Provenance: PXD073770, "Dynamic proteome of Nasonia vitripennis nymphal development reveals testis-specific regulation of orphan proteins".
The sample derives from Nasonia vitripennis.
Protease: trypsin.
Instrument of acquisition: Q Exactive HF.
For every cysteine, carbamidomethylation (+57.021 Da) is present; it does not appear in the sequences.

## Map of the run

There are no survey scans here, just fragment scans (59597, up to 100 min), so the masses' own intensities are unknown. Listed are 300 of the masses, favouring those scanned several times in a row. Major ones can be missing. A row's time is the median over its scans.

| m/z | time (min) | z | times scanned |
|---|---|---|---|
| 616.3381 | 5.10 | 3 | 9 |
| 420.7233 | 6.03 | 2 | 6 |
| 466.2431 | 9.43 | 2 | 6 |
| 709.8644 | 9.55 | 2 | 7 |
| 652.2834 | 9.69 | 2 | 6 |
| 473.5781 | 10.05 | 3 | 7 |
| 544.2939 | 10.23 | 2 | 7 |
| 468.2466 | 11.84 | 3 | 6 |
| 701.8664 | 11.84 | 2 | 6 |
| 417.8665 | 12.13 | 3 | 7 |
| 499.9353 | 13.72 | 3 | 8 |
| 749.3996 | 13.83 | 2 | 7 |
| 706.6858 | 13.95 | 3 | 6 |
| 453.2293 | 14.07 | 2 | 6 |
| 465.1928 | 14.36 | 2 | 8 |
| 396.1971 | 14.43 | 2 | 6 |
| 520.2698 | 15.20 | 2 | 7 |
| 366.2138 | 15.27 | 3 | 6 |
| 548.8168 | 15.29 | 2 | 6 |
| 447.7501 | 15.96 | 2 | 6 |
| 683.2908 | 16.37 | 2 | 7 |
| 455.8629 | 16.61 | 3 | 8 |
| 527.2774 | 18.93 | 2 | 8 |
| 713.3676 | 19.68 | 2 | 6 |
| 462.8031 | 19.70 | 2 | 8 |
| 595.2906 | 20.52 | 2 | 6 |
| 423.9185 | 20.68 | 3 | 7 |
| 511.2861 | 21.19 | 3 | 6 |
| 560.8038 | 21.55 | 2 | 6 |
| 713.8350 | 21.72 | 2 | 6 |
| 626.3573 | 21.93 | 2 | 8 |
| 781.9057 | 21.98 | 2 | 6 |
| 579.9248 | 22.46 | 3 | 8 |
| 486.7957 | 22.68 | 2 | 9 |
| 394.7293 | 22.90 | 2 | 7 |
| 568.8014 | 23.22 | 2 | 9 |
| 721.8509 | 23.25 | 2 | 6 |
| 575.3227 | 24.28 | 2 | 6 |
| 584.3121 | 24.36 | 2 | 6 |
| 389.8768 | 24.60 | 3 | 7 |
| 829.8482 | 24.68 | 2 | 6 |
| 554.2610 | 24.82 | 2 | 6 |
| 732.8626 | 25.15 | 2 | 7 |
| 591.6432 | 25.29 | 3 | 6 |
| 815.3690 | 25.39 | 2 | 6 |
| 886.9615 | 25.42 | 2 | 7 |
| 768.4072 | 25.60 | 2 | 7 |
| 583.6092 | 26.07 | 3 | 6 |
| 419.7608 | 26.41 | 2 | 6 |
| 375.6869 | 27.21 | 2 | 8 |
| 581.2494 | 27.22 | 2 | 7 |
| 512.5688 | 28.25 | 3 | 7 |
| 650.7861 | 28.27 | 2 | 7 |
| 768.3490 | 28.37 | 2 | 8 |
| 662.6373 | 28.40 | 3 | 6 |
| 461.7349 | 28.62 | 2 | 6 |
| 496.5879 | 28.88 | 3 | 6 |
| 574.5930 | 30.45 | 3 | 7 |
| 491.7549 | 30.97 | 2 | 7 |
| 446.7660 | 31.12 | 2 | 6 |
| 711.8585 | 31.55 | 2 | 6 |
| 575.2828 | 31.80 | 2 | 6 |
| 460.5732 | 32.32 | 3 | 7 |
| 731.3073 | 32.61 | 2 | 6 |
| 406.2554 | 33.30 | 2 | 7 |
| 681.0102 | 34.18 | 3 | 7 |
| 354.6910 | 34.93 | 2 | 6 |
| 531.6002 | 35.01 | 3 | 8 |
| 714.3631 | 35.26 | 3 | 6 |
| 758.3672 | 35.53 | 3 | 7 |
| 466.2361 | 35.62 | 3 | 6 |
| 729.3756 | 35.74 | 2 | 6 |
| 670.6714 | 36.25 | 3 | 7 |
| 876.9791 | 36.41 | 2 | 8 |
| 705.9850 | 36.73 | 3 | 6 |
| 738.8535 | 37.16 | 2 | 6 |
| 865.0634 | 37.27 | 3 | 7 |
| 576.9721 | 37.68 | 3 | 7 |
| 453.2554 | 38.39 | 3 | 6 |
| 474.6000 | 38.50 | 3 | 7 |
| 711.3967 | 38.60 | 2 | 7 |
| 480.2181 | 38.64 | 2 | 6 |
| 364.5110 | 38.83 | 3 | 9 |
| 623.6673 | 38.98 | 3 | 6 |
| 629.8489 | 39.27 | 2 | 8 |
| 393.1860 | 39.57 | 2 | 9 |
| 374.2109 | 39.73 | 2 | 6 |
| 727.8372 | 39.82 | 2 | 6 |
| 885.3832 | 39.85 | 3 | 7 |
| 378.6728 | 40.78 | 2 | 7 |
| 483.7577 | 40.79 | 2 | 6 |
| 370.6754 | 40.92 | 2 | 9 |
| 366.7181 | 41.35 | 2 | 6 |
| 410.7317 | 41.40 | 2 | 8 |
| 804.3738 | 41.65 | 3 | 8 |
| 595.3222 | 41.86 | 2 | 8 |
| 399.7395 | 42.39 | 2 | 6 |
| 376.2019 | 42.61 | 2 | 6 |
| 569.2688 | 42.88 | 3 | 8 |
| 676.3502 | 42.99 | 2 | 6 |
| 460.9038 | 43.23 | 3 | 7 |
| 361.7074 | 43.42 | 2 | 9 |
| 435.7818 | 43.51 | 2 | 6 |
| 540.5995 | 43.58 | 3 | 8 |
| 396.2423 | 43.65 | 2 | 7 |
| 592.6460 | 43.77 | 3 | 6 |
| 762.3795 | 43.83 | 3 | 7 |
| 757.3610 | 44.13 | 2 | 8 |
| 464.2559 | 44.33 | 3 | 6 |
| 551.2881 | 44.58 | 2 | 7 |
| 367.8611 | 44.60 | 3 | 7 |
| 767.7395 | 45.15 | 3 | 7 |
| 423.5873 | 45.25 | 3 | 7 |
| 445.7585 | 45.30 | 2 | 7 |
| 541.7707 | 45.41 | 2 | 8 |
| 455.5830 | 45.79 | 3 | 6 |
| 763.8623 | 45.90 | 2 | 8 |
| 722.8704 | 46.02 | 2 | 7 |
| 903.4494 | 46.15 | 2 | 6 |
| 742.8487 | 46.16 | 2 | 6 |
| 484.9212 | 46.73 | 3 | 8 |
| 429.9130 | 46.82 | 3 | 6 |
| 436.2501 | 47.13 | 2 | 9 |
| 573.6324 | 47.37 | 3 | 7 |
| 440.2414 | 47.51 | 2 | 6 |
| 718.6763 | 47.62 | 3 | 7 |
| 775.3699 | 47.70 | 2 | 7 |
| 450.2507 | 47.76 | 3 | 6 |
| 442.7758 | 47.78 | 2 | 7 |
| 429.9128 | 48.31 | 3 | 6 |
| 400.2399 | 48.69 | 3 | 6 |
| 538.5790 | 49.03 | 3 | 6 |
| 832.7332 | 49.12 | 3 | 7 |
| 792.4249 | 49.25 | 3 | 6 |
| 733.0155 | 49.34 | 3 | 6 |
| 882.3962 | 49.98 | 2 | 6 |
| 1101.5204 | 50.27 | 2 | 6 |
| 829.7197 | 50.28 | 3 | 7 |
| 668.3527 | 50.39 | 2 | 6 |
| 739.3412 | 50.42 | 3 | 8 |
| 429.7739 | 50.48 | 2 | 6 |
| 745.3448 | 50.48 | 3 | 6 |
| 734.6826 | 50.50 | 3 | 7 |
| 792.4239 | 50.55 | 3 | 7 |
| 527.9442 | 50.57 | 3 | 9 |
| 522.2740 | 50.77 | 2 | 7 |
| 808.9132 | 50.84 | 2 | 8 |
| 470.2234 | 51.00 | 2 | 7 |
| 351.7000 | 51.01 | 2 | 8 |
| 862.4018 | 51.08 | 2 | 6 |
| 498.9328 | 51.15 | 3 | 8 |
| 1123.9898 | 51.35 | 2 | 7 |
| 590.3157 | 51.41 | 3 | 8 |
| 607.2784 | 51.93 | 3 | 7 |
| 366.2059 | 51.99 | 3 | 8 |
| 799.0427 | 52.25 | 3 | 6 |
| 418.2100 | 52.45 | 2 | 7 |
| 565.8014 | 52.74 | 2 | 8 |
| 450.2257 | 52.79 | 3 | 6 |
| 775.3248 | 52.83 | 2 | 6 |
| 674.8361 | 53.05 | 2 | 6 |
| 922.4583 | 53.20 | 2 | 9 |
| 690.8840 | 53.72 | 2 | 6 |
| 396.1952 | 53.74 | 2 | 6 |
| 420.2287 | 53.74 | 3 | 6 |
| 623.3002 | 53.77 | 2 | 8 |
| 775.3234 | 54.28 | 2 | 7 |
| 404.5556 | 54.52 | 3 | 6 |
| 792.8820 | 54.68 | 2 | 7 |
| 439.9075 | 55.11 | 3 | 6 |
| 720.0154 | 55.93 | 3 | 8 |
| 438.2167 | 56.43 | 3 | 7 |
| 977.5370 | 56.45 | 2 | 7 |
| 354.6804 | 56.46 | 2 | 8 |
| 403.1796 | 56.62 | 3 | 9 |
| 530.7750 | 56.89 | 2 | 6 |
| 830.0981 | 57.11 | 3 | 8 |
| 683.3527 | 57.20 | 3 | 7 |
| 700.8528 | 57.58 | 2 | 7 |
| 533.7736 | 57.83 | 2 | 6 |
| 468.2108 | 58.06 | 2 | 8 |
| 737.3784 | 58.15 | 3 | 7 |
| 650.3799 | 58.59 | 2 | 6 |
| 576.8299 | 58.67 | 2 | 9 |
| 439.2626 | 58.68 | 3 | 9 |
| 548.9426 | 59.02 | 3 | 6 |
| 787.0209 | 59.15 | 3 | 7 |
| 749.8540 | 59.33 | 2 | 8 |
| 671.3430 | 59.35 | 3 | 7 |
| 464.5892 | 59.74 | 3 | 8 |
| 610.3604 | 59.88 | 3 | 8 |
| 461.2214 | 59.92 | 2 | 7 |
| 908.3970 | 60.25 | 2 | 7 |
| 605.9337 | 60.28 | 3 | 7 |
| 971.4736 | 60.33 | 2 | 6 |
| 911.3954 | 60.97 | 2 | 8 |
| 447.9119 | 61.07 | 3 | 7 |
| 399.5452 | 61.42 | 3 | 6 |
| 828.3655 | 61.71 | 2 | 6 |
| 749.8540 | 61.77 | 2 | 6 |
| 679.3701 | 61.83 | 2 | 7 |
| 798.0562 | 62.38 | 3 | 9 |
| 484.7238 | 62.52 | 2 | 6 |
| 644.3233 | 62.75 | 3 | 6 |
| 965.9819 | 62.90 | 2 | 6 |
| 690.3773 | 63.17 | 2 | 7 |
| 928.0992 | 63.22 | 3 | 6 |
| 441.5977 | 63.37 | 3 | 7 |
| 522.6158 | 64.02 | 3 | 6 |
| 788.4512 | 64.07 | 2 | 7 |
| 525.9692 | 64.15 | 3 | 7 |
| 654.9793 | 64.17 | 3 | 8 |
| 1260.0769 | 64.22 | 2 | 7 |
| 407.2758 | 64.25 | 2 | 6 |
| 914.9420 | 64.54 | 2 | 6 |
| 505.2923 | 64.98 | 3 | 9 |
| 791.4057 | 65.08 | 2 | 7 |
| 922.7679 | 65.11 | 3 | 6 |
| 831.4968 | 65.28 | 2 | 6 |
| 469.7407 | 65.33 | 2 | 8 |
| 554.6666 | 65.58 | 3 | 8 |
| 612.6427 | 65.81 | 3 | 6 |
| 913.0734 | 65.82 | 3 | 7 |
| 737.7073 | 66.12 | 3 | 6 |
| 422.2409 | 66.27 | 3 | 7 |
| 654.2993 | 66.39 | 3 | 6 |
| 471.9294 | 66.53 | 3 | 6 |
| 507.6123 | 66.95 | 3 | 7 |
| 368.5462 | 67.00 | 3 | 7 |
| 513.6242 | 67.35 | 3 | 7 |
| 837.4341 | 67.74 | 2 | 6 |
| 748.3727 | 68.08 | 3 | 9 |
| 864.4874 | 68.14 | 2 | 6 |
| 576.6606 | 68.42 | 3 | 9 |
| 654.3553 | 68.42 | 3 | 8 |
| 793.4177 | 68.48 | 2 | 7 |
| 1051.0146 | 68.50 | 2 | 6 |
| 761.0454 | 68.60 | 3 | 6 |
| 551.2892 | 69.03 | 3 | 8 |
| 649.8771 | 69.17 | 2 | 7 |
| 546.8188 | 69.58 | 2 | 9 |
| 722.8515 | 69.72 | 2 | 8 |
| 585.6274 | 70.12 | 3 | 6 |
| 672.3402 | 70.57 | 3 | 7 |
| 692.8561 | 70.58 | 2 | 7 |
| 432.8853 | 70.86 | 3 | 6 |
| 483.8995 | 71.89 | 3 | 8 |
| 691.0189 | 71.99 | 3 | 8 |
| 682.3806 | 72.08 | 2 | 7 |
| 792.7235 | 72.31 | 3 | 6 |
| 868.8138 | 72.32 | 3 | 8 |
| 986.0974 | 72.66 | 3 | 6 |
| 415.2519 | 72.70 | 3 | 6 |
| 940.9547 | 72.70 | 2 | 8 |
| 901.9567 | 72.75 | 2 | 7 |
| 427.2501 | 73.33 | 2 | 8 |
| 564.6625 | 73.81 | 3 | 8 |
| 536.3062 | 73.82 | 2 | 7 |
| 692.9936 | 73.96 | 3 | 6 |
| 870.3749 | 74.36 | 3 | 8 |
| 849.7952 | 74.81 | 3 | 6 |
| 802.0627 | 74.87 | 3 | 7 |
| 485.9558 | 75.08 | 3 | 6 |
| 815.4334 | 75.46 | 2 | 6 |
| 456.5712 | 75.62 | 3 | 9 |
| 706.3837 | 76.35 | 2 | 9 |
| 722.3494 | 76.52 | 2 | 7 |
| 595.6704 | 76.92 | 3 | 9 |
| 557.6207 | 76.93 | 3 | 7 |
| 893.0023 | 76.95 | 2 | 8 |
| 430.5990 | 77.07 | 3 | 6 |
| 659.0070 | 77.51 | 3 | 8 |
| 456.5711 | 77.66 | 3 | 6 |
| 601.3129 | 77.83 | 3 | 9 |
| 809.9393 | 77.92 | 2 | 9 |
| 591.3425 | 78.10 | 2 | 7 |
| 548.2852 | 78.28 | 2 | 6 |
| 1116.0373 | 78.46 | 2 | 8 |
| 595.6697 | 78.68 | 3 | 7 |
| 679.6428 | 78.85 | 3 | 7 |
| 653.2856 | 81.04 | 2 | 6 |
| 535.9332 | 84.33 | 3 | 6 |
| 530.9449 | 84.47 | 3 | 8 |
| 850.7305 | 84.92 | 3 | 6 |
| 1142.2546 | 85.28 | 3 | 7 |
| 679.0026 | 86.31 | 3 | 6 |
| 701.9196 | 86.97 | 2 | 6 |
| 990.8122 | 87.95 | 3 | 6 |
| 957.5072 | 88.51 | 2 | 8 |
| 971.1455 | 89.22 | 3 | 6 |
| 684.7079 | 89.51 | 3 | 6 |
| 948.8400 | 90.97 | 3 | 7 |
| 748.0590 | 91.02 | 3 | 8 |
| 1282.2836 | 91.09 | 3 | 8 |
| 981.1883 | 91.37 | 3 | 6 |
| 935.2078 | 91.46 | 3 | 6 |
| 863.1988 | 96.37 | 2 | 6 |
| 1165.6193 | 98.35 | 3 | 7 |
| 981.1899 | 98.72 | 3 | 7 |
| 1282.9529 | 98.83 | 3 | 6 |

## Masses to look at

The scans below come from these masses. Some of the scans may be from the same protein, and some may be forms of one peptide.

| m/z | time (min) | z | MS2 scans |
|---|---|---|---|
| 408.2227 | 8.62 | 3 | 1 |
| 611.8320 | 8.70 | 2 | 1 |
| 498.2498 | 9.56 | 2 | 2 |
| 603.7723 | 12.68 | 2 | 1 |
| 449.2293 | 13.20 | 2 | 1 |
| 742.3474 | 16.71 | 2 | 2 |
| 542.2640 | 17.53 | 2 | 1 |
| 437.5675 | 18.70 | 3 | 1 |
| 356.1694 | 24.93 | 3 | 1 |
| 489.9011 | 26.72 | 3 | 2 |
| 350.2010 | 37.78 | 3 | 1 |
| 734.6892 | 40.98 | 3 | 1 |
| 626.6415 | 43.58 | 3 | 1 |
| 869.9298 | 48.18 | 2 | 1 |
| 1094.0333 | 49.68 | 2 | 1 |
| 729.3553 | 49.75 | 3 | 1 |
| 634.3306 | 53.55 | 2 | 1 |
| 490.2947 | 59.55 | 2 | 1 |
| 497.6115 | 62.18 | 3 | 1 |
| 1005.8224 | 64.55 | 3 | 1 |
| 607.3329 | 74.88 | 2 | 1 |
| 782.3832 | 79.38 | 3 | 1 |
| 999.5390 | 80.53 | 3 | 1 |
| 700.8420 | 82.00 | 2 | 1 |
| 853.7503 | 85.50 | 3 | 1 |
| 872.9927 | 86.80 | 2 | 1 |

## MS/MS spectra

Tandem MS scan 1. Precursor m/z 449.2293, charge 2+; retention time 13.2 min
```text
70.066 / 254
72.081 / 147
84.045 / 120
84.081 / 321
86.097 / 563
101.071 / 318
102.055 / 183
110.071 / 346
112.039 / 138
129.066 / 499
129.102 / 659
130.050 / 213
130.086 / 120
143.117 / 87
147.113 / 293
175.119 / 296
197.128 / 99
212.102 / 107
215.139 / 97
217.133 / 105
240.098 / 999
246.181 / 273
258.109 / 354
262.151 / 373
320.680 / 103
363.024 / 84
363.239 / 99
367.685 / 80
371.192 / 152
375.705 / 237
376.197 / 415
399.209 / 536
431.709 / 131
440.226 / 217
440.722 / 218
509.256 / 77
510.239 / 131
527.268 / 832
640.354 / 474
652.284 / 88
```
Annotation: 175.119 [y1 +R], 262.151 [y2 +S], 399.209 [y3 +H], 527.268 [y4 +Q], 640.354 [y5 +L], 320.680 [y5++], 130.050 [b1 +(ac)-S], 258.109 [b2 +Q], 371.192 [b3 +L], 509.256 [y4-H2O], 510.239 [y4-NH3], 375.705 [y6-H2O++], 376.197 [y6-NH3++], 240.098 [b2-H2O], 102.055 [a1], 440.226 [prec-H2O++], 84.045 [immonium Q-NH3], 86.097 [immonium L/I], 101.071 [immonium Q], 110.071 [immonium H]
Rank 1: (ac)-SQLQHSR
Posterior probability: 99%

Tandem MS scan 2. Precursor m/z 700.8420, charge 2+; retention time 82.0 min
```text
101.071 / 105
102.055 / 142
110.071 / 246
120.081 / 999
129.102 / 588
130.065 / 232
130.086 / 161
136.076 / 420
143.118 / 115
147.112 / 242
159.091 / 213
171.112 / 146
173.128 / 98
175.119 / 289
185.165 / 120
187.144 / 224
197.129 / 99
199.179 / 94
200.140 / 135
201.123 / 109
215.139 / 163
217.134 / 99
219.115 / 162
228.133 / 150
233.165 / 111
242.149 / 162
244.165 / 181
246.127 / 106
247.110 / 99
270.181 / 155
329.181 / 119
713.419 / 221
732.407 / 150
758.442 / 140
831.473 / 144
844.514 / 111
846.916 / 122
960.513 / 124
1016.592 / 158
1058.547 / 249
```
Annotation: -
Rank 1: no reliable match

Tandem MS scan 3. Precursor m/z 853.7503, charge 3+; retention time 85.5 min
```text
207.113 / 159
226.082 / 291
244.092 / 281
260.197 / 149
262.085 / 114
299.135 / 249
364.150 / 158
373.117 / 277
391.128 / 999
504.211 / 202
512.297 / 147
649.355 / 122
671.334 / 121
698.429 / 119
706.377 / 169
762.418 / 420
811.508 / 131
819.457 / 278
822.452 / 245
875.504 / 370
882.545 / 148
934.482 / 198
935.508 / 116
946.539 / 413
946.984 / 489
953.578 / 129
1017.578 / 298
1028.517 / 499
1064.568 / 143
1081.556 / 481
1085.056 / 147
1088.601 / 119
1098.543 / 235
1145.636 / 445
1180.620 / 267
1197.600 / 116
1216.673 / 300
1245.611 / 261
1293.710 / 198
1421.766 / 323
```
Annotation: 512.297 [y4], 649.355 [y5 +H], 706.377 [y6 +G], 819.457 [y7 +L], 934.482 [y8 +D], 1081.556 [y9 +F], 1180.620 [y10 +V], 1293.710 [y11 +L], 1421.766 [y13 +GA], 946.984 [y18++], 1028.517 [y19++ +Y], 1085.056 [y20++ +L], 244.092 [b2 +(ac)-SN], 391.128 [b3 +M(ox)], 504.211 [b4 +L], 226.082 [b2-H2O], 373.117 [b3-H2O], 262.085 [NM(ox) internal]
Rank 1: (ac)-SNM(ox)LYGGDEIGALVFDLGHHSLR
Posterior probability: 99%

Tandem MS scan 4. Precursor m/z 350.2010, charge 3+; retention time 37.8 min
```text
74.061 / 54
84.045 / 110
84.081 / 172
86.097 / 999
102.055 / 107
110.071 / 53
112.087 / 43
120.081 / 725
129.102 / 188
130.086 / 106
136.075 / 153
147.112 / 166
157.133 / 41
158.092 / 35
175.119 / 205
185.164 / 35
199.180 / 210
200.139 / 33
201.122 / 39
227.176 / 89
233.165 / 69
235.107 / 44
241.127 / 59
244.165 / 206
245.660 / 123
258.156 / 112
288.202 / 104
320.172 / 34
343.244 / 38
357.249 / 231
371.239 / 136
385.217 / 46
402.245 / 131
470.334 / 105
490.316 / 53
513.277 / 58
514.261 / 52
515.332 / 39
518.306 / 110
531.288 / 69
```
Annotation: 175.119 [y1 +R], 288.202 [y2 +L], 402.245 [y3 +N], 531.288 [y4 +E], 258.156 [b2 +TR], 371.239 [b3 +L], 518.306 [b4 +F], 158.092 [y1-NH3], 385.217 [y3-NH3], 513.277 [y4-H2O], 514.261 [y4-NH3], 241.127 [b2-NH3], 74.061 [a1], 343.244 [a3], 490.316 [a4], 84.045 [immonium E-H2O], 86.097 [immonium L/I], 102.055 [immonium E], 112.087 [immonium R-NH3], 120.081 [immonium F]
Rank 1: TRLFENLR
Posterior probability: 99%

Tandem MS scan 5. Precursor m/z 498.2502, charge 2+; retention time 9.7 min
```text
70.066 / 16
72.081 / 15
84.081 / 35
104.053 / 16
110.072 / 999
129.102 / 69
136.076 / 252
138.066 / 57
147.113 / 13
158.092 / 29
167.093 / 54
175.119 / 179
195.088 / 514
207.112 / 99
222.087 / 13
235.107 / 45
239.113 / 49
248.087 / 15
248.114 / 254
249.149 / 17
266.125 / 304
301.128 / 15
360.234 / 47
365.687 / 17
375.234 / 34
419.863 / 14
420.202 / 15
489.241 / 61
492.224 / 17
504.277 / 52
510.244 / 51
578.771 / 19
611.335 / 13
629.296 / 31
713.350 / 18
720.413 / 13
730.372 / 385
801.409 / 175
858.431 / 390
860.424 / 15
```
Annotation: 175.119 [y1 +R], 375.234 [y3 +TV], 504.277 [y4 +E], 730.372 [y6 +PE], 365.687 [y6++], 801.409 [y7 +A], 858.431 [y8 +G], 195.088 [b2 +HG], 266.125 [b3 +A], 492.224 [b5 +PE], 158.092 [y1-NH3], 713.350 [y6-NH3], 248.114 [b3-H2O], 167.093 [a2], 489.241 [prec-H2O++], 70.066 [immonium P], 72.081 [immonium V], 110.072 [immonium H]
Rank 1: HGAPEETVR
Posterior probability: 99%

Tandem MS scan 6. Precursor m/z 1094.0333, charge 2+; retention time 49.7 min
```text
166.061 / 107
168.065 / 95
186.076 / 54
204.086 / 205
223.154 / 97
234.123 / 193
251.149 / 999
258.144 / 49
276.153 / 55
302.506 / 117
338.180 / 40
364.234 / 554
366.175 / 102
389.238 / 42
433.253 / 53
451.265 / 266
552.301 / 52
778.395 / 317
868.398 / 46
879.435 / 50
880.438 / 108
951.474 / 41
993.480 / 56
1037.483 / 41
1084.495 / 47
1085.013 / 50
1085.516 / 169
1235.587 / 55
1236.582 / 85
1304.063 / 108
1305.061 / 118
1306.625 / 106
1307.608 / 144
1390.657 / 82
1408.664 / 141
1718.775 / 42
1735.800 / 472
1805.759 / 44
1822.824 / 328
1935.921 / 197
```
Annotation: 276.153 [y2 +EK], 389.238 [y3 +L], 552.301 [y4 +Y], 778.395 [y6 +PE], 879.435 [y7 +T], 993.480 [y8 +N], 1235.587 [y10 +NQ], 1306.625 [y11 +A], 1735.800 [y15], 868.398 [y15++], 1822.824 [y16 +S], 1935.921 [y17 +I], 251.149 [b2 +LH], 364.234 [b3 +I], 451.265 [b4 +S], 880.438 [b8], 951.474 [b9 +A], 1307.608 [b12 +NQN], 1408.664 [b13 +T], 258.144 [y2-H2O], 1718.775 [y15-NH3], 433.253 [b4-H2O], 1390.657 [b13-H2O], 223.154 [a2], 1085.013 [prec-NH3++], 338.180 [HIS internal], 1085.516 [prec-NH3++ M+1], 1236.582 [y10 M+1]
Rank 1: LHISPSNMANQNTPEYLEK isolated at M+1
Posterior probability: 99%

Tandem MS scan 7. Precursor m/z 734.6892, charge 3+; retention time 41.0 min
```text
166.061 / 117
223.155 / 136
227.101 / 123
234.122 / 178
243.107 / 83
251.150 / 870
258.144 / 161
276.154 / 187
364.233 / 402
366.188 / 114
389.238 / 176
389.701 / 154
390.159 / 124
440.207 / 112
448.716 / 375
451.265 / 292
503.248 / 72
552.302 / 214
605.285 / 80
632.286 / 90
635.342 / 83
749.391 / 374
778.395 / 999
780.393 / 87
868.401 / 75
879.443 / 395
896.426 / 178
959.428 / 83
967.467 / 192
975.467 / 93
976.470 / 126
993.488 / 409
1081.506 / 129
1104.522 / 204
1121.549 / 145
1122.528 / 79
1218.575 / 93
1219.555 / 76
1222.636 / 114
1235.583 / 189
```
Annotation: 276.154 [y2 +EK], 389.238 [y3 +L], 552.302 [y4 +Y], 778.395 [y6 +PE], 389.701 [y6++], 879.443 [y7 +T], 993.488 [y8 +N], 1121.549 [y9 +Q], 1235.583 [y10 +N], 251.150 [b2 +LH], 364.233 [b3 +I], 451.265 [b4 +S], 635.342 [b6 +PS], 749.391 [b7 +N], 896.426 [b8 +M(ox)], 448.716 [b8++], 967.467 [b9 +A], 1081.506 [b10 +N], 605.285 [b11++ +Q], 258.144 [y2-H2O], 975.467 [y8-H2O], 1104.522 [y9-NH3], 440.207 [b8-NH3++], 223.155 [a2], 227.101 [PE internal], 243.107 [NQ internal], 503.248 [PEYL internal], 632.286 [PEYLE internal]
Rank 1: LHISPSNM(ox)ANQNTPEYLEK
Posterior probability: 99%

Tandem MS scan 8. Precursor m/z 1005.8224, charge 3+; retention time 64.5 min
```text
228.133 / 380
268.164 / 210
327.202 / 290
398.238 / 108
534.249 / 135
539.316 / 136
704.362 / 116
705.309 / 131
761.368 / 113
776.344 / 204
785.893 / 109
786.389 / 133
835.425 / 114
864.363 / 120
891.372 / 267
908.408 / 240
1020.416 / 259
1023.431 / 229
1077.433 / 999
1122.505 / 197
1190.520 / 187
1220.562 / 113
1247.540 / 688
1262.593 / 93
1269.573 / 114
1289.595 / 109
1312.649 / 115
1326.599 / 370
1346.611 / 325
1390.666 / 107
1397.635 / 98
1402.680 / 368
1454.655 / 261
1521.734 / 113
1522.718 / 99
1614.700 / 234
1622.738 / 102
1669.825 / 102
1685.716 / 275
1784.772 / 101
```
Annotation: 705.309 [y6], 776.344 [y7 +A], 891.372 [y8 +D], 1020.416 [y9 +E], 1077.433 [y10 +G], 1190.520 [y11 +I], 1247.540 [y12 +G], 1346.611 [y13 +V], 864.363 [b8], 1289.595 [b12], 1402.680 [b13 +I], 785.893 [b15++ +PA], 1669.825 [b16 +V], 835.425 [b16++], 268.164 [PAV internal], 539.316 [PKAEI internal], 786.389 [b15++ M+1]
Rank 1: VGYAQEDTPKAEIPAVVGIGEDANCNAAR
Posterior probability: 90%
Further peaks fit a co-eluting peptide: NIVACGAGFVDGM(ox)GLGDNTK, 2+, precursor 1006.46. Ions: 228.133 [b2], 327.202 [b3], 398.238 [b4], 534.249 [y5], 908.408 [y9], 1023.431 [y10], 1122.505 [y11], 1269.573 [y12], 1326.599 [y13], 1397.635 [y14], 1454.655 [y15], 1685.716 [y17]

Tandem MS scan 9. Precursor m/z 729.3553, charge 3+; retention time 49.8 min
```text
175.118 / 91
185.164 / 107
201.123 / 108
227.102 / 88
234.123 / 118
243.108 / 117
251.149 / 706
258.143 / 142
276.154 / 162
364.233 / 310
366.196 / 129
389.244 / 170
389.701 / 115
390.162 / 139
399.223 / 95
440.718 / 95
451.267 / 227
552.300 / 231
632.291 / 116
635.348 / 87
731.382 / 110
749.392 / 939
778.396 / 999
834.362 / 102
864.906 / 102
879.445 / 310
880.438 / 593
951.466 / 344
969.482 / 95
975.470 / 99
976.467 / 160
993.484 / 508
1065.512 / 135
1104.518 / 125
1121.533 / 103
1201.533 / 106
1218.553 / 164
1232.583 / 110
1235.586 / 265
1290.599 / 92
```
Against scan 7, this peptide measures about 16.00 Da lighter. Recurring here: that scan's y2, y4, y6, y6++, y7, y8, y9 and y10. Moved by the same mass, divided by the ion's charge: scan 7's b8 to 880.438, b8++ to 440.718, b9 to 951.466, b10 to 1065.512.
Annotation: 276.154 [y2 +EK], 552.300 [y4 +YL], 778.396 [y6 +PE], 389.701 [y6++], 879.445 [y7 +T], 993.484 [y8 +N], 1121.533 [y9 +Q], 1235.586 [y10 +N], 251.149 [b2 +LH], 364.233 [b3 +I], 451.267 [b4 +S], 635.348 [b6 +PS], 749.392 [b7 +N], 880.438 [b8 +M], 440.718 [b8++], 951.466 [b9 +A], 1065.512 [b10 +N], 258.143 [y2-H2O], 975.470 [y8-H2O], 976.467 [y8-NH3], 1104.518 [y9-NH3], 1218.553 [y10-NH3], 731.382 [b7-H2O], 366.196 [b7-H2O++], 201.123 [IS internal], 227.102 [PE internal], 243.108 [NQ internal], 390.162 [PEY internal], 632.291 [PEYLE internal]
Rank 1: LHISPSNMANQNTPEYLEK
Posterior probability: 99%

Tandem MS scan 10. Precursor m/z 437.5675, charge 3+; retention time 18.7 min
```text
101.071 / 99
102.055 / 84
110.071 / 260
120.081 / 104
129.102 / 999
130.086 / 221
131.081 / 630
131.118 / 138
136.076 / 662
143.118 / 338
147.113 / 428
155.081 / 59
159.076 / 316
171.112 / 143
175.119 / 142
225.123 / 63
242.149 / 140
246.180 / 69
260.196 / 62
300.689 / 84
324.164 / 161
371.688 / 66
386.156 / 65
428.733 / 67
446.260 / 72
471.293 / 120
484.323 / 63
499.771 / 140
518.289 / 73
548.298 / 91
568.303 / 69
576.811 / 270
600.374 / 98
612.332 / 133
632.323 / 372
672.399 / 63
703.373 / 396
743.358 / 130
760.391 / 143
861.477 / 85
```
Annotation: 147.113 [y1 +K], 246.180 [y2 +V], 600.374 [y5 +PEK], 300.689 [y5++], 861.477 [y7 +FN], 499.771 [y8++ +H], 548.298 [y9++ +P], 576.811 [y10++ +G], 612.332 [y11++ +A], 159.076 [b2 +SA], 129.102 [y1-H2O], 130.086 [y1-NH3], 568.303 [y10-NH3++], 131.081 [a2], 102.055 [immonium E], 110.071 [immonium H], 120.081 [immonium F]
Rank 1: SAGPHFNPEKVK
Posterior probability: 99%

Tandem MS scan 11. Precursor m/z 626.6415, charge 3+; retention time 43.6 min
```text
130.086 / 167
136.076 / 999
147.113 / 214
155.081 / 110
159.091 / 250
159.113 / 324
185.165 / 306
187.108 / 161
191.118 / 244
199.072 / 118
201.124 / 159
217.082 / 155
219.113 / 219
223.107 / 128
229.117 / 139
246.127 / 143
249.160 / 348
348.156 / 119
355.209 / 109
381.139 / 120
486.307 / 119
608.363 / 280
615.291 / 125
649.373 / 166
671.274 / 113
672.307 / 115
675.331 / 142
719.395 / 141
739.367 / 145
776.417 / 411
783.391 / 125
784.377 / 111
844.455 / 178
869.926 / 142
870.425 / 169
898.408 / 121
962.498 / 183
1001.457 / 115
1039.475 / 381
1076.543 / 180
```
Annotation: 147.113 [y1 +K], 355.209 [y3 +HA], 719.395 [y7], 776.417 [y8 +G], 962.498 [y9 +W], 1076.543 [y10 +N], 675.331 [y12++ +CI], 130.086 [y1-NH3], 201.124 [y2-NH3], 898.408 [b8-H2O], 159.091 [immonium W]
Rank 1: QASEICINWGGGLHHAK
Posterior probability: 90%

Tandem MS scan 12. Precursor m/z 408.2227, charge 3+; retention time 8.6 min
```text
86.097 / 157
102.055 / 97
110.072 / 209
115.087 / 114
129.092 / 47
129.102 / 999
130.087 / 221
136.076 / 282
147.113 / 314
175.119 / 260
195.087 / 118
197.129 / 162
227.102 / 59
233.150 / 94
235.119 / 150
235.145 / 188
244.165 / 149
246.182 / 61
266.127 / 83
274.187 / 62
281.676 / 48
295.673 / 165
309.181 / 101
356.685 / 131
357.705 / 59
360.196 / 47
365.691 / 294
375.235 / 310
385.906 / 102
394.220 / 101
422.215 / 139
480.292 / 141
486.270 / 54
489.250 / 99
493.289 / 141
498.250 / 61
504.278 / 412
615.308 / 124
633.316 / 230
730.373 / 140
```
Against scan 5, the neutral mass is about 227.16 Da heavier. The peaks in common include scan 5's y1, y3, y4, y6 and y6++. Moved by the same mass: scan 5's b3 to 493.289 (b5 here).
Annotation: 175.119 [y1 +R], 274.187 [y2 +V], 375.235 [y3 +T], 504.278 [y4 +E], 633.316 [y5 +E], 730.373 [y6 +P], 365.691 [y6++], 498.250 [y9++ +HGA], 493.289 [b5], 295.673 [b6++ +P], 360.196 [b7++ +E], 486.270 [y4-H2O], 615.308 [y5-H2O], 356.685 [y6-H2O++], 195.087 [HG internal], 227.102 [PE internal], 266.127 [HGA internal], 394.220 [KHGA internal], 102.055 [immonium E], 110.072 [immonium H]
Rank 1: VKHGAPEETVR
Posterior probability: 99%

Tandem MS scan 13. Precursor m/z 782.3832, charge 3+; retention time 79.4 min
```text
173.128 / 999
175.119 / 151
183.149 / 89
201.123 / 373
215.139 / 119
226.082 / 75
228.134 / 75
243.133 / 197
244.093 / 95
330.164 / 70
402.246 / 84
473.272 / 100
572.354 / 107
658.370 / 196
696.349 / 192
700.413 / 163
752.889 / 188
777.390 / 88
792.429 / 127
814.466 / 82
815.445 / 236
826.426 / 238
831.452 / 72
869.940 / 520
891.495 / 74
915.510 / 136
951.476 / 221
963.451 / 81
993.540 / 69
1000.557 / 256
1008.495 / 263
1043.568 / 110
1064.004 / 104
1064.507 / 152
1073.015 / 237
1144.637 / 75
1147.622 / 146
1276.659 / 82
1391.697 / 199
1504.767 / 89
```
Annotation: 175.119 [y1 +R], 402.246 [y3 +NI], 572.354 [y5 +GI], 700.413 [y6 +Q], 815.445 [y7 +D], 1000.557 [y9 +GK], 1147.622 [y10 +F], 1276.659 [y11 +E], 1391.697 [y12 +D], 696.349 [y12++], 1504.767 [y13 +I], 752.889 [y13++], 826.426 [y14++ +F], 869.940 [y15++ +S], 951.476 [y16++ +Y], 1008.495 [y17++ +N], 1073.015 [y18++ +E], 201.123 [b2 +SL], 330.164 [b3 +E], 1064.004 [y18-H2O++], 1064.507 [y18-NH3++], 963.451 [b17-H2O++], 173.128 [a2], 215.139 [LE-CO internal], 226.082 [EN-H2O internal], 228.134 [IN internal], 243.133 [LE internal], 244.093 [EN internal]
Rank 1: SLENYSFIDEFGKDQGINIR
Posterior probability: 99%

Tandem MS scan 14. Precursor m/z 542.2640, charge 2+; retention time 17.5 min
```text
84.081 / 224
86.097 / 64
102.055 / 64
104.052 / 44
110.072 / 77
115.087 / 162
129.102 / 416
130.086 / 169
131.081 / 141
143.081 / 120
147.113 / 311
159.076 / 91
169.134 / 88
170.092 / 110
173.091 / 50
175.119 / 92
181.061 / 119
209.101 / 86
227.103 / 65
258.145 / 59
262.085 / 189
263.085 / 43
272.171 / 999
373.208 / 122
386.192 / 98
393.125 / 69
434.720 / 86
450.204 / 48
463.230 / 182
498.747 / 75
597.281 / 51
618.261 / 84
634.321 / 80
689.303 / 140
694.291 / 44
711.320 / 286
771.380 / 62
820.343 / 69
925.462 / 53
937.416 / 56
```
Relative to scan 10, the neutral mass is about 227.17 Da lighter. Shared peaks include that scan's b2 and y1. Shifted by that mass, divided by the ion's charge: scan 10's y5 to 373.208 (y3 here), y7 to 634.321 (y5 here), y8++ to 386.192 (y6++ here), y9++ to 434.720 (y7++ here), y10++ to 463.230 (y8++ here).
Annotation: 147.113 [y1 +K], 373.208 [y3 +PE], 634.321 [y5 +FN], 771.380 [y6 +H], 386.192 [y6++], 434.720 [y7++ +P], 925.462 [y8 +G], 463.230 [y8++], 498.747 [y9++ +A], 159.076 [b2 +SA], 450.204 [b5 +GPH], 597.281 [b6 +F], 711.320 [b7 +N], 937.416 [b9 +PE], 129.102 [y1-H2O], 130.086 [y1-NH3], 258.145 [y2-H2O], 694.291 [b7-NH3], 131.081 [a2], 84.081 [immonium K-NH3], 102.055 [immonium E], 110.072 [immonium H]
Rank 1: SAGPHFNPEK
Posterior probability: 99%

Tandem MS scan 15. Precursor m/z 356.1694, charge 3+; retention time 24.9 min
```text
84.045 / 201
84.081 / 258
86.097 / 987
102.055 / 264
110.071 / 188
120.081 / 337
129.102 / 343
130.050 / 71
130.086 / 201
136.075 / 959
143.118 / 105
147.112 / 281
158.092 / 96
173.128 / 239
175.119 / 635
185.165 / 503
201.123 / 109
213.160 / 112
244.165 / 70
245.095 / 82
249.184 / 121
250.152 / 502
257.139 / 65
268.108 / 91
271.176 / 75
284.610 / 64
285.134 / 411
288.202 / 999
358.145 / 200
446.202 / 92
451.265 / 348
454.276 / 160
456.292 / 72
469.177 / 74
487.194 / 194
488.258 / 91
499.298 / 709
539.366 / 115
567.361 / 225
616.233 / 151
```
Annotation: 175.119 [y1 +R], 288.202 [y2 +I], 451.265 [y3 +Y], 285.134 [b2 +FH], 487.194 [b4 +SD], 616.233 [b5 +E], 158.092 [y1-NH3], 271.176 [y2-NH3], 469.177 [b4-H2O], 257.139 [a2], 84.045 [immonium E-H2O], 86.097 [immonium L/I], 102.055 [immonium E], 110.071 [immonium H], 120.081 [immonium F], 136.075 [immonium Y]
Rank 1: FHSDEYIR
Posterior probability: 99%

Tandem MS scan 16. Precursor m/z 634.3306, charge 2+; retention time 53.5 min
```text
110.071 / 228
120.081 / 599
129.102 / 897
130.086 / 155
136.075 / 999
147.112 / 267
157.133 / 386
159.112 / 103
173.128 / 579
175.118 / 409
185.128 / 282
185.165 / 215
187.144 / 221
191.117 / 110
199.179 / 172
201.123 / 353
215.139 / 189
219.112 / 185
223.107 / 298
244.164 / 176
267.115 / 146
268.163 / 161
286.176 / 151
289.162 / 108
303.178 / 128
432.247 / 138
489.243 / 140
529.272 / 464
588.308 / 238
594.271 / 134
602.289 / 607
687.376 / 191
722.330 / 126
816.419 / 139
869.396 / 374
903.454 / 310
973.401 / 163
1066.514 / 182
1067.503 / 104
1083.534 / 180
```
Annotation: 147.112 [y1 +K], 594.271 [y6], 722.330 [y7 +Q], 869.396 [y8 +F], 1083.534 [y10 +TL], 185.128 [b2 +AI], 286.176 [b3 +T], 129.102 [y1-H2O], 130.086 [y1-NH3], 268.163 [b3-H2O], 157.133 [a2], 120.081 [immonium F]
Rank 1: AITLFQSDTGSK
Posterior probability: 99%

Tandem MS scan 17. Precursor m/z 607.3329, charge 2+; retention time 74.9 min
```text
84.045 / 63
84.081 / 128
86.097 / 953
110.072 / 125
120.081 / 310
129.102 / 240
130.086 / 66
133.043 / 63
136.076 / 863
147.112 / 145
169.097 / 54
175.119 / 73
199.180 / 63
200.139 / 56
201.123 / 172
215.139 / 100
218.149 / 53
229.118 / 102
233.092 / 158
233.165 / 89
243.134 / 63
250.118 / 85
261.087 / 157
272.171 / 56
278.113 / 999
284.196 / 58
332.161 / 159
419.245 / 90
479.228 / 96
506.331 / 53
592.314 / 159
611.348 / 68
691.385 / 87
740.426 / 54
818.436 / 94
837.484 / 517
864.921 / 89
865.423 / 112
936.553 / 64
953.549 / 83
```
Annotation: 147.112 [y1 +K], 506.331 [y4 +FLV], 740.426 [y6 +AY], 837.484 [y7 +P], 419.245 [y7++], 936.553 [y8 +V], 278.113 [b2 +YN], 129.102 [y1-H2O], 130.086 [y1-NH3], 261.087 [b2-NH3], 250.118 [a2], 169.097 [PA internal], 332.161 [PAY internal], 479.228 [PAYF internal], 592.314 [PAYFL internal], 84.081 [immonium K-NH3], 86.097 [immonium L/I], 120.081 [immonium F], 136.076 [immonium Y]
Rank 1: YNVPAYFLVK
Posterior probability: 99%

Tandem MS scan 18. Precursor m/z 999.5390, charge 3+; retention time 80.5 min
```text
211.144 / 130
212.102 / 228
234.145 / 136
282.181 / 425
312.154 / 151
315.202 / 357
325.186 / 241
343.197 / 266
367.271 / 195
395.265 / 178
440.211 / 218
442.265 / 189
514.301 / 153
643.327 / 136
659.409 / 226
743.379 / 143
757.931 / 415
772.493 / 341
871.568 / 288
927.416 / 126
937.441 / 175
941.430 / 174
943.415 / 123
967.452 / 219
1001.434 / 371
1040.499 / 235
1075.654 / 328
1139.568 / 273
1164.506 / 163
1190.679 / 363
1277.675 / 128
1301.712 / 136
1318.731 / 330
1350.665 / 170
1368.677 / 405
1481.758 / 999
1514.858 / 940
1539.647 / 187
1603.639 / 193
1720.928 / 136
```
Annotation: 659.409 [y6], 772.493 [y7 +L], 871.568 [y8 +V], 1075.654 [y10 +GF], 1190.679 [y11 +D], 1318.731 [y12 +Q], 1514.858 [y14 +PV], 757.931 [y14++], 1277.675 [y25++], 343.197 [b4], 442.265 [b5 +V], 1368.677 [b15], 1481.758 [b16 +I], 1301.712 [y12-NH3], 212.102 [b3-H2O], 325.186 [b4-H2O], 1350.665 [b15-H2O], 315.202 [a4], 211.144 [IP internal], 282.181 [AIP internal], 440.211 [PVQD internal]
Rank 1: ATGIVVDSGATHTSAIPVQDGFVLTQAIVK isolated at M+1
Posterior probability: 90%

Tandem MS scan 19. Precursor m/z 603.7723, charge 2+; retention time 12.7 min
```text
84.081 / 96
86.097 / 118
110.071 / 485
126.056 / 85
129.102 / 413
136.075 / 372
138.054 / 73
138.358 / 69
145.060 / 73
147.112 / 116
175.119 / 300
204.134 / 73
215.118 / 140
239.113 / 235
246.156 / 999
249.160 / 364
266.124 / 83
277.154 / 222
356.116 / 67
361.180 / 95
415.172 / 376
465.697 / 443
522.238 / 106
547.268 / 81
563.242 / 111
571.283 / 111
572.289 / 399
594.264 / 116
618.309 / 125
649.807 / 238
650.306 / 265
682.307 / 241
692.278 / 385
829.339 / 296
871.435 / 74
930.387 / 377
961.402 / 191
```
Annotation: 175.119 [y1 +R], 246.156 [y2 +A], 361.180 [y3 +D], 563.242 [y5 +SD], 692.278 [y6 +E], 829.339 [y7 +H], 415.172 [y7++], 930.387 [y8 +T], 465.697 [y8++], 522.238 [y9++ +L], 277.154 [b2 +YL], 961.402 [b8], 249.160 [a2], 239.113 [TH internal], 86.097 [immonium L/I], 110.071 [immonium H], 136.075 [immonium Y]
Rank 1: YLTHESDDAR
Posterior probability: 99%

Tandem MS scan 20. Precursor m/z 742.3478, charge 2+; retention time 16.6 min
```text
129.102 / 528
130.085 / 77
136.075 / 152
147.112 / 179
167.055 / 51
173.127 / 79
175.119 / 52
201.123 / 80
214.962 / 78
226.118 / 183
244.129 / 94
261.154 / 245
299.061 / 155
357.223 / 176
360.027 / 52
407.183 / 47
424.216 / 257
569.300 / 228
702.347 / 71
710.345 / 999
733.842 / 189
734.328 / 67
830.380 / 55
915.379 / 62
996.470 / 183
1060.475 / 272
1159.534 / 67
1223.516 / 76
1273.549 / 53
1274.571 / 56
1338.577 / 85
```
Annotation: 147.112 [y1 +K], 261.154 [y2 +N], 424.216 [y3 +Y], 915.379 [y7], 201.123 [b2 +SI], 357.223 [b3 +R], 569.300 [b5 +PD], 830.380 [b7 +NM(ox)], 1060.475 [b9 +TE], 1223.516 [b10 +Y], 129.102 [y1-H2O], 130.085 [y1-NH3], 244.129 [y2-NH3], 407.183 [b7-NH3++], 996.470 [b9-CH4SO], 1159.534 [b10-CH4SO], 173.127 [a2], 710.345 [prec-CH4SO++], 136.075 [immonium Y]
Rank 1: SIRPDNM(ox)TEYNK
Posterior probability: 99%

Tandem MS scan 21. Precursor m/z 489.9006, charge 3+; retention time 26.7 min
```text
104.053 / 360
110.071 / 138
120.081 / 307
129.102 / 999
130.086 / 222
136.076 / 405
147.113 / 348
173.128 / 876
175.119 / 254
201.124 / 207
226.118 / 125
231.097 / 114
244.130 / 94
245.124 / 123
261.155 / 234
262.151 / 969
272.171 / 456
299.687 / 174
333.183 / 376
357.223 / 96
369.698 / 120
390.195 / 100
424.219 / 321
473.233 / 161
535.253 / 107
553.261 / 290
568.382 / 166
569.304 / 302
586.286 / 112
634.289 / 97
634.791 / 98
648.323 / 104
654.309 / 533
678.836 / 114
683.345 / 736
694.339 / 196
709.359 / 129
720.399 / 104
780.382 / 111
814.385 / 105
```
Against scan 20, the neutral mass is about 16.00 Da lighter. The peaks in common include that scan's b2, b3, b5, y1, y2 and y3. Moved by the same mass: scan 20's b7 to 814.385.
Annotation: 147.113 [y1 +K], 261.155 [y2 +N], 424.219 [y3 +Y], 553.261 [y4 +E], 654.309 [y5 +T], 634.289 [y10++], 201.124 [b2 +SI], 357.223 [b3 +R], 569.304 [b5 +PD], 683.345 [b6 +N], 814.385 [b7 +M], 129.102 [y1-H2O], 130.086 [y1-NH3], 244.130 [y2-NH3], 535.253 [y4-H2O], 173.128 [a2], 231.097 [TE internal], 104.053 [immonium M], 136.076 [immonium Y], 634.791 [y10++ M+1]
Rank 1: SIRPDNMTEYNK
Posterior probability: 99%

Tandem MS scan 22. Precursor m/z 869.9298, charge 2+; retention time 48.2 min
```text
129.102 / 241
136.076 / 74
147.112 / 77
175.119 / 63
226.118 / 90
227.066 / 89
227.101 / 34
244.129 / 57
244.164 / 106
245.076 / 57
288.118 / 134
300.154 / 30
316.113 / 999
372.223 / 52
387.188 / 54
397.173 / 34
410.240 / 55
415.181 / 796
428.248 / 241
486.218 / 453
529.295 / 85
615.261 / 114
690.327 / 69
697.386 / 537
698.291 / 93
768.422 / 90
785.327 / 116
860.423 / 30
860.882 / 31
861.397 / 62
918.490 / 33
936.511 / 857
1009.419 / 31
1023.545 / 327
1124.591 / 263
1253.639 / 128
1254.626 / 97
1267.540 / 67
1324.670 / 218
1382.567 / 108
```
Annotation: 147.112 [y1 +K], 244.164 [y2 +P], 428.248 [y4 +PS], 529.295 [y5 +T], 697.386 [y7 +PA], 768.422 [y8 +A], 936.511 [y10 +PA], 1023.545 [y11 +S], 1124.591 [y12 +T], 1253.639 [y13 +E], 1324.670 [y14 +A], 245.076 [b2 +(ac)-SD], 316.113 [b3 +A], 415.181 [b4 +V], 486.218 [b5 +A], 615.261 [b6 +E], 129.102 [y1-H2O], 410.240 [y4-H2O], 227.066 [b2-H2O], 397.173 [b4-H2O], 698.291 [b7-H2O], 785.327 [b8-H2O], 288.118 [a3], 387.188 [a4], 300.154 [VAE internal]
Rank 1: (ac)-SDAVAETSPAAPATPSPK
Posterior probability: 99%

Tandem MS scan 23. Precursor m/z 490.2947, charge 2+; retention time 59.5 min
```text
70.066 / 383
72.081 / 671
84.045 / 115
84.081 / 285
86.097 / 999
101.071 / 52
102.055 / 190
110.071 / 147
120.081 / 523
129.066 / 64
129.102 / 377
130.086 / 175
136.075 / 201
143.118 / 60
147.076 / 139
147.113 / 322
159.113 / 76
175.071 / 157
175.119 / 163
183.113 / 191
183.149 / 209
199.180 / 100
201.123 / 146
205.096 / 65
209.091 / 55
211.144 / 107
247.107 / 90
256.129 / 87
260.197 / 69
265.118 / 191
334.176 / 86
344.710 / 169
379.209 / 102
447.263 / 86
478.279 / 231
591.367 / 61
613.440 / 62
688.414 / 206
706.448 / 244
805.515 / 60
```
Annotation: 147.113 [y1 +K], 260.197 [y2 +I], 706.448 [y6], 805.515 [y7 +V], 175.071 [b2 +SS], 129.102 [y1-H2O], 130.086 [y1-NH3], 256.129 [b3-H2O], 147.076 [a2], 334.176 [GIY internal], 447.263 [GIYL internal], 72.081 [immonium V], 84.081 [immonium K-NH3], 86.097 [immonium L/I], 136.075 [immonium Y]
Rank 1: SSVGIYLIK
Posterior probability: 99%

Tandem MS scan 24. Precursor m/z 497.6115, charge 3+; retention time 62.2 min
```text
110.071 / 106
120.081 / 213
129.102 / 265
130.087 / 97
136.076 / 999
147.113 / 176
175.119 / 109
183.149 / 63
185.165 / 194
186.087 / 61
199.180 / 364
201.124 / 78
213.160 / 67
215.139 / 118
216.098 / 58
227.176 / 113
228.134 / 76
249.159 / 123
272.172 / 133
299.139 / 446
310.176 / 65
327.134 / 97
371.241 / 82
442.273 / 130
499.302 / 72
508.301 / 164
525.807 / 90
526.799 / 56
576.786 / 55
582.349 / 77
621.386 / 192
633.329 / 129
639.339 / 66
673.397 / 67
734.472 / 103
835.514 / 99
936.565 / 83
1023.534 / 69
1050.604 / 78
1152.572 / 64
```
Annotation: 175.119 [y1 +R], 272.172 [y2 +P], 371.241 [y3 +V], 508.301 [y4 +H], 621.386 [y5 +L], 734.472 [y6 +I], 835.514 [y7 +T], 936.565 [y8 +T], 1050.604 [y9 +N], 525.807 [y9++], 582.349 [y10++ +I], 327.134 [b2 +YY], 299.139 [a2], 199.180 [IL-CO internal], 215.139 [TI internal], 216.098 [NT internal], 227.176 [IL internal], 228.134 [IN internal], 110.071 [immonium H], 136.076 [immonium Y]
Rank 1: YYINTTILHVPR isolated at M+1
Posterior probability: 99%

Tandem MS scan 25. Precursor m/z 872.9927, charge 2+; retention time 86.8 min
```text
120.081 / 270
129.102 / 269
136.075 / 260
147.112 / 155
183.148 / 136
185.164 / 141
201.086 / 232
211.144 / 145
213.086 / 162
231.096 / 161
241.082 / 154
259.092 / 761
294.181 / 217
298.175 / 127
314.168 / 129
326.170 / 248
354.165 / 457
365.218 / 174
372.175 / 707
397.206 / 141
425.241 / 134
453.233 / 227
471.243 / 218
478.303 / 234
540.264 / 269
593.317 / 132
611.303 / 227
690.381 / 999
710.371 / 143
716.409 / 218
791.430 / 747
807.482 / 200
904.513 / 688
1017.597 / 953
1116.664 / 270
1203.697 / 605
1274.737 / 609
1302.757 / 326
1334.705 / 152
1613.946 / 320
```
Annotation: 147.112 [y1 +K], 294.181 [y2 +F], 365.218 [y3 +A], 478.303 [y4 +L], 690.381 [y6 +PD], 791.430 [y7 +T], 904.513 [y8 +L], 1017.597 [y9 +L], 1116.664 [y10 +V], 1203.697 [y11 +S], 1274.737 [y12 +A], 259.092 [b2 +EE], 372.175 [b3 +L], 471.243 [b4 +V], 129.102 [y1-H2O], 241.082 [b2-H2O], 354.165 [b3-H2O], 453.233 [b4-H2O], 611.303 [b6-H2O], 710.371 [b7-H2O], 231.096 [a2], 213.086 [PD internal], 326.170 [PDL internal], 397.206 [PDLA internal], 120.081 [immonium F]
Rank 1: EELVASVLLTPDLAFK
Posterior probability: 99%

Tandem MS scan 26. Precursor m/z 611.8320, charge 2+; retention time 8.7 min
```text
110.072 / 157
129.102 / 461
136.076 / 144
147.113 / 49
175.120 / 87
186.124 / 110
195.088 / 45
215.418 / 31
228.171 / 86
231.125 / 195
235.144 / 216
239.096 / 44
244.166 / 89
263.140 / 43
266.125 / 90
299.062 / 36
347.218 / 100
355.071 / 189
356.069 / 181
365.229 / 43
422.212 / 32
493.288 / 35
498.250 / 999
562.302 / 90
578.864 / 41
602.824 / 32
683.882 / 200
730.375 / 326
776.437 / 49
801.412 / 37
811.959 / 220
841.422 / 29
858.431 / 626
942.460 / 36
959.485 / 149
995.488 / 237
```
Same neutral mass as scan 12, in a different charge state and at about the same time. Recurring here: that scan's b5, y1, y6 and y9++.
Annotation: 175.120 [y1 +R], 730.375 [y6], 801.412 [y7 +A], 858.431 [y8 +G], 995.488 [y9 +H], 498.250 [y9++], 562.302 [y10++ +K], 228.171 [b2 +VK], 365.229 [b3 +H], 493.288 [b5 +GA], 347.218 [b3-H2O], 602.824 [prec-H2O++], 195.088 [HG internal], 266.125 [HGA internal], 110.072 [immonium H]
Rank 1: VKHGAPEETVR
Posterior probability: 99%

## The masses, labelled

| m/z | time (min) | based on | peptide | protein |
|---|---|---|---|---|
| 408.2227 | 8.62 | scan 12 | VKHGAPEETVR | Superoxide dismutase [Cu-Zn] (A0A7M7IU96) |
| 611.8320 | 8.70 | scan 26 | VKHGAPEETVR | Superoxide dismutase [Cu-Zn] (A0A7M7IU96) |
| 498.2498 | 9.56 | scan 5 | HGAPEETVR | Superoxide dismutase [Cu-Zn] (A0A7M7IU96) |
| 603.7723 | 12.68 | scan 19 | YLTHESDDAR | Serine/threonine-protein kinase (A0A7M7GB87) |
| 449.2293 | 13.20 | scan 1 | (ac)-SQLQHSR | Histone deacetylase (A0A7M6UDB5) |
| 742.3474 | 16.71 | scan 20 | SIRPDNM(ox)TEYNK | Histone deacetylase (A0A7M6UDB5) |
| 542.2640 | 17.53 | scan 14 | SAGPHFNPEK | Superoxide dismutase [Cu-Zn] (A0A7M7IU96) |
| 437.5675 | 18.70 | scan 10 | SAGPHFNPEKVK | Superoxide dismutase [Cu-Zn] (A0A7M7IU96) |
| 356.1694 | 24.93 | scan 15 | FHSDEYIR | Histone deacetylase (A0A7M6UDB5) |
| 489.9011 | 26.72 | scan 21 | SIRPDNMTEYNK | Histone deacetylase (A0A7M6UDB5) |
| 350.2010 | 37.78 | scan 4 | TRLFENLR | Histone deacetylase (A0A7M6UDB5) |
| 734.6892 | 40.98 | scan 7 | LHISPSNM(ox)ANQNTPEYLEK | Histone deacetylase (A0A7M6UDB5) |
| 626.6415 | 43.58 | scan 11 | QASEICINWGGGLHHAK | Histone deacetylase (A0A7M6UDB5) |
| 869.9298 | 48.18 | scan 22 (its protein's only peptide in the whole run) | (ac)-SDAVAETSPAAPATPSPK | H15 domain-containing protein (A0A7M7GES7) (rests on one peptide) |
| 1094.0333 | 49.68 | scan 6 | LHISPSNMANQNTPEYLEK isolated at M+1 | Histone deacetylase (A0A7M6UDB5) |
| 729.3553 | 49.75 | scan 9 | LHISPSNMANQNTPEYLEK | Histone deacetylase (A0A7M6UDB5) |
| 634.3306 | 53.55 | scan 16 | AITLFQSDTGSK | Serine/threonine-protein kinase (A0A7M7GB87) |
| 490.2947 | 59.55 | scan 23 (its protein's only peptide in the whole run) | SSVGIYLIK | BTB domain-containing protein (A0A7M7QL75) (rests on one peptide) |
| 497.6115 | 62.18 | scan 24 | YYINTTILHVPR isolated at M+1 | a variant or close relative of Actin-like protein 6A (A0A7M7J4L3) |
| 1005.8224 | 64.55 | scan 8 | VGYAQEDTPKAEIPAVVGIGEDANCNAAR | Actin-like protein 6A (A0A7M7J4L3) |
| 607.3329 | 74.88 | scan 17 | YNVPAYFLVK | Actin-like protein 6A (A0A7M7J4L3) |
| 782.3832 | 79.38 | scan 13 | SLENYSFIDEFGKDQGINIR | ENTH domain-containing protein (A0A7M7QDG5) |
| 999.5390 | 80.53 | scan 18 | ATGIVVDSGATHTSAIPVQDGFVLTQAIVK isolated at M+1 | Actin-like protein 6A (A0A7M7J4L3) |
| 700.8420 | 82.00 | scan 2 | unknown | - |
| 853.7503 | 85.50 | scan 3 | (ac)-SNM(ox)LYGGDEIGALVFDLGHHSLR | Actin-like protein 6A (A0A7M7J4L3) |
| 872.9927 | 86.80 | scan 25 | EELVASVLLTPDLAFK | Superoxide dismutase [Cu-Zn] (A0A7M7IU96) |

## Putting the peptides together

- Scans 1, 4, 6, 7, 9, 11, 15, 20 and 21: 6 peptides of Histone deacetylase (A0A7M6UDB5). These scans cover residues 2-8, 67-74, 78-89, 127-143, 343-361 and 364-371 of its 492 residues.
- Scans 3, 8, 17, 18 and 24: 5 peptides of Actin-like protein 6A (100123635, A0A7M7J4L3) or of its close relatives.
- Scans 5, 10, 12, 14, 25 and 26: 5 peptides of Superoxide dismutase [Cu-Zn] (100113681, A0A7M7IU96). These scans cover residues 18-33 and 83-103 of its 176 residues.
- Scans 16 and 19: 2 peptides of Serine/threonine-protein kinase (A0A7M7GB87). These scans cover residues 436-447 and 827-836 of its 866 residues.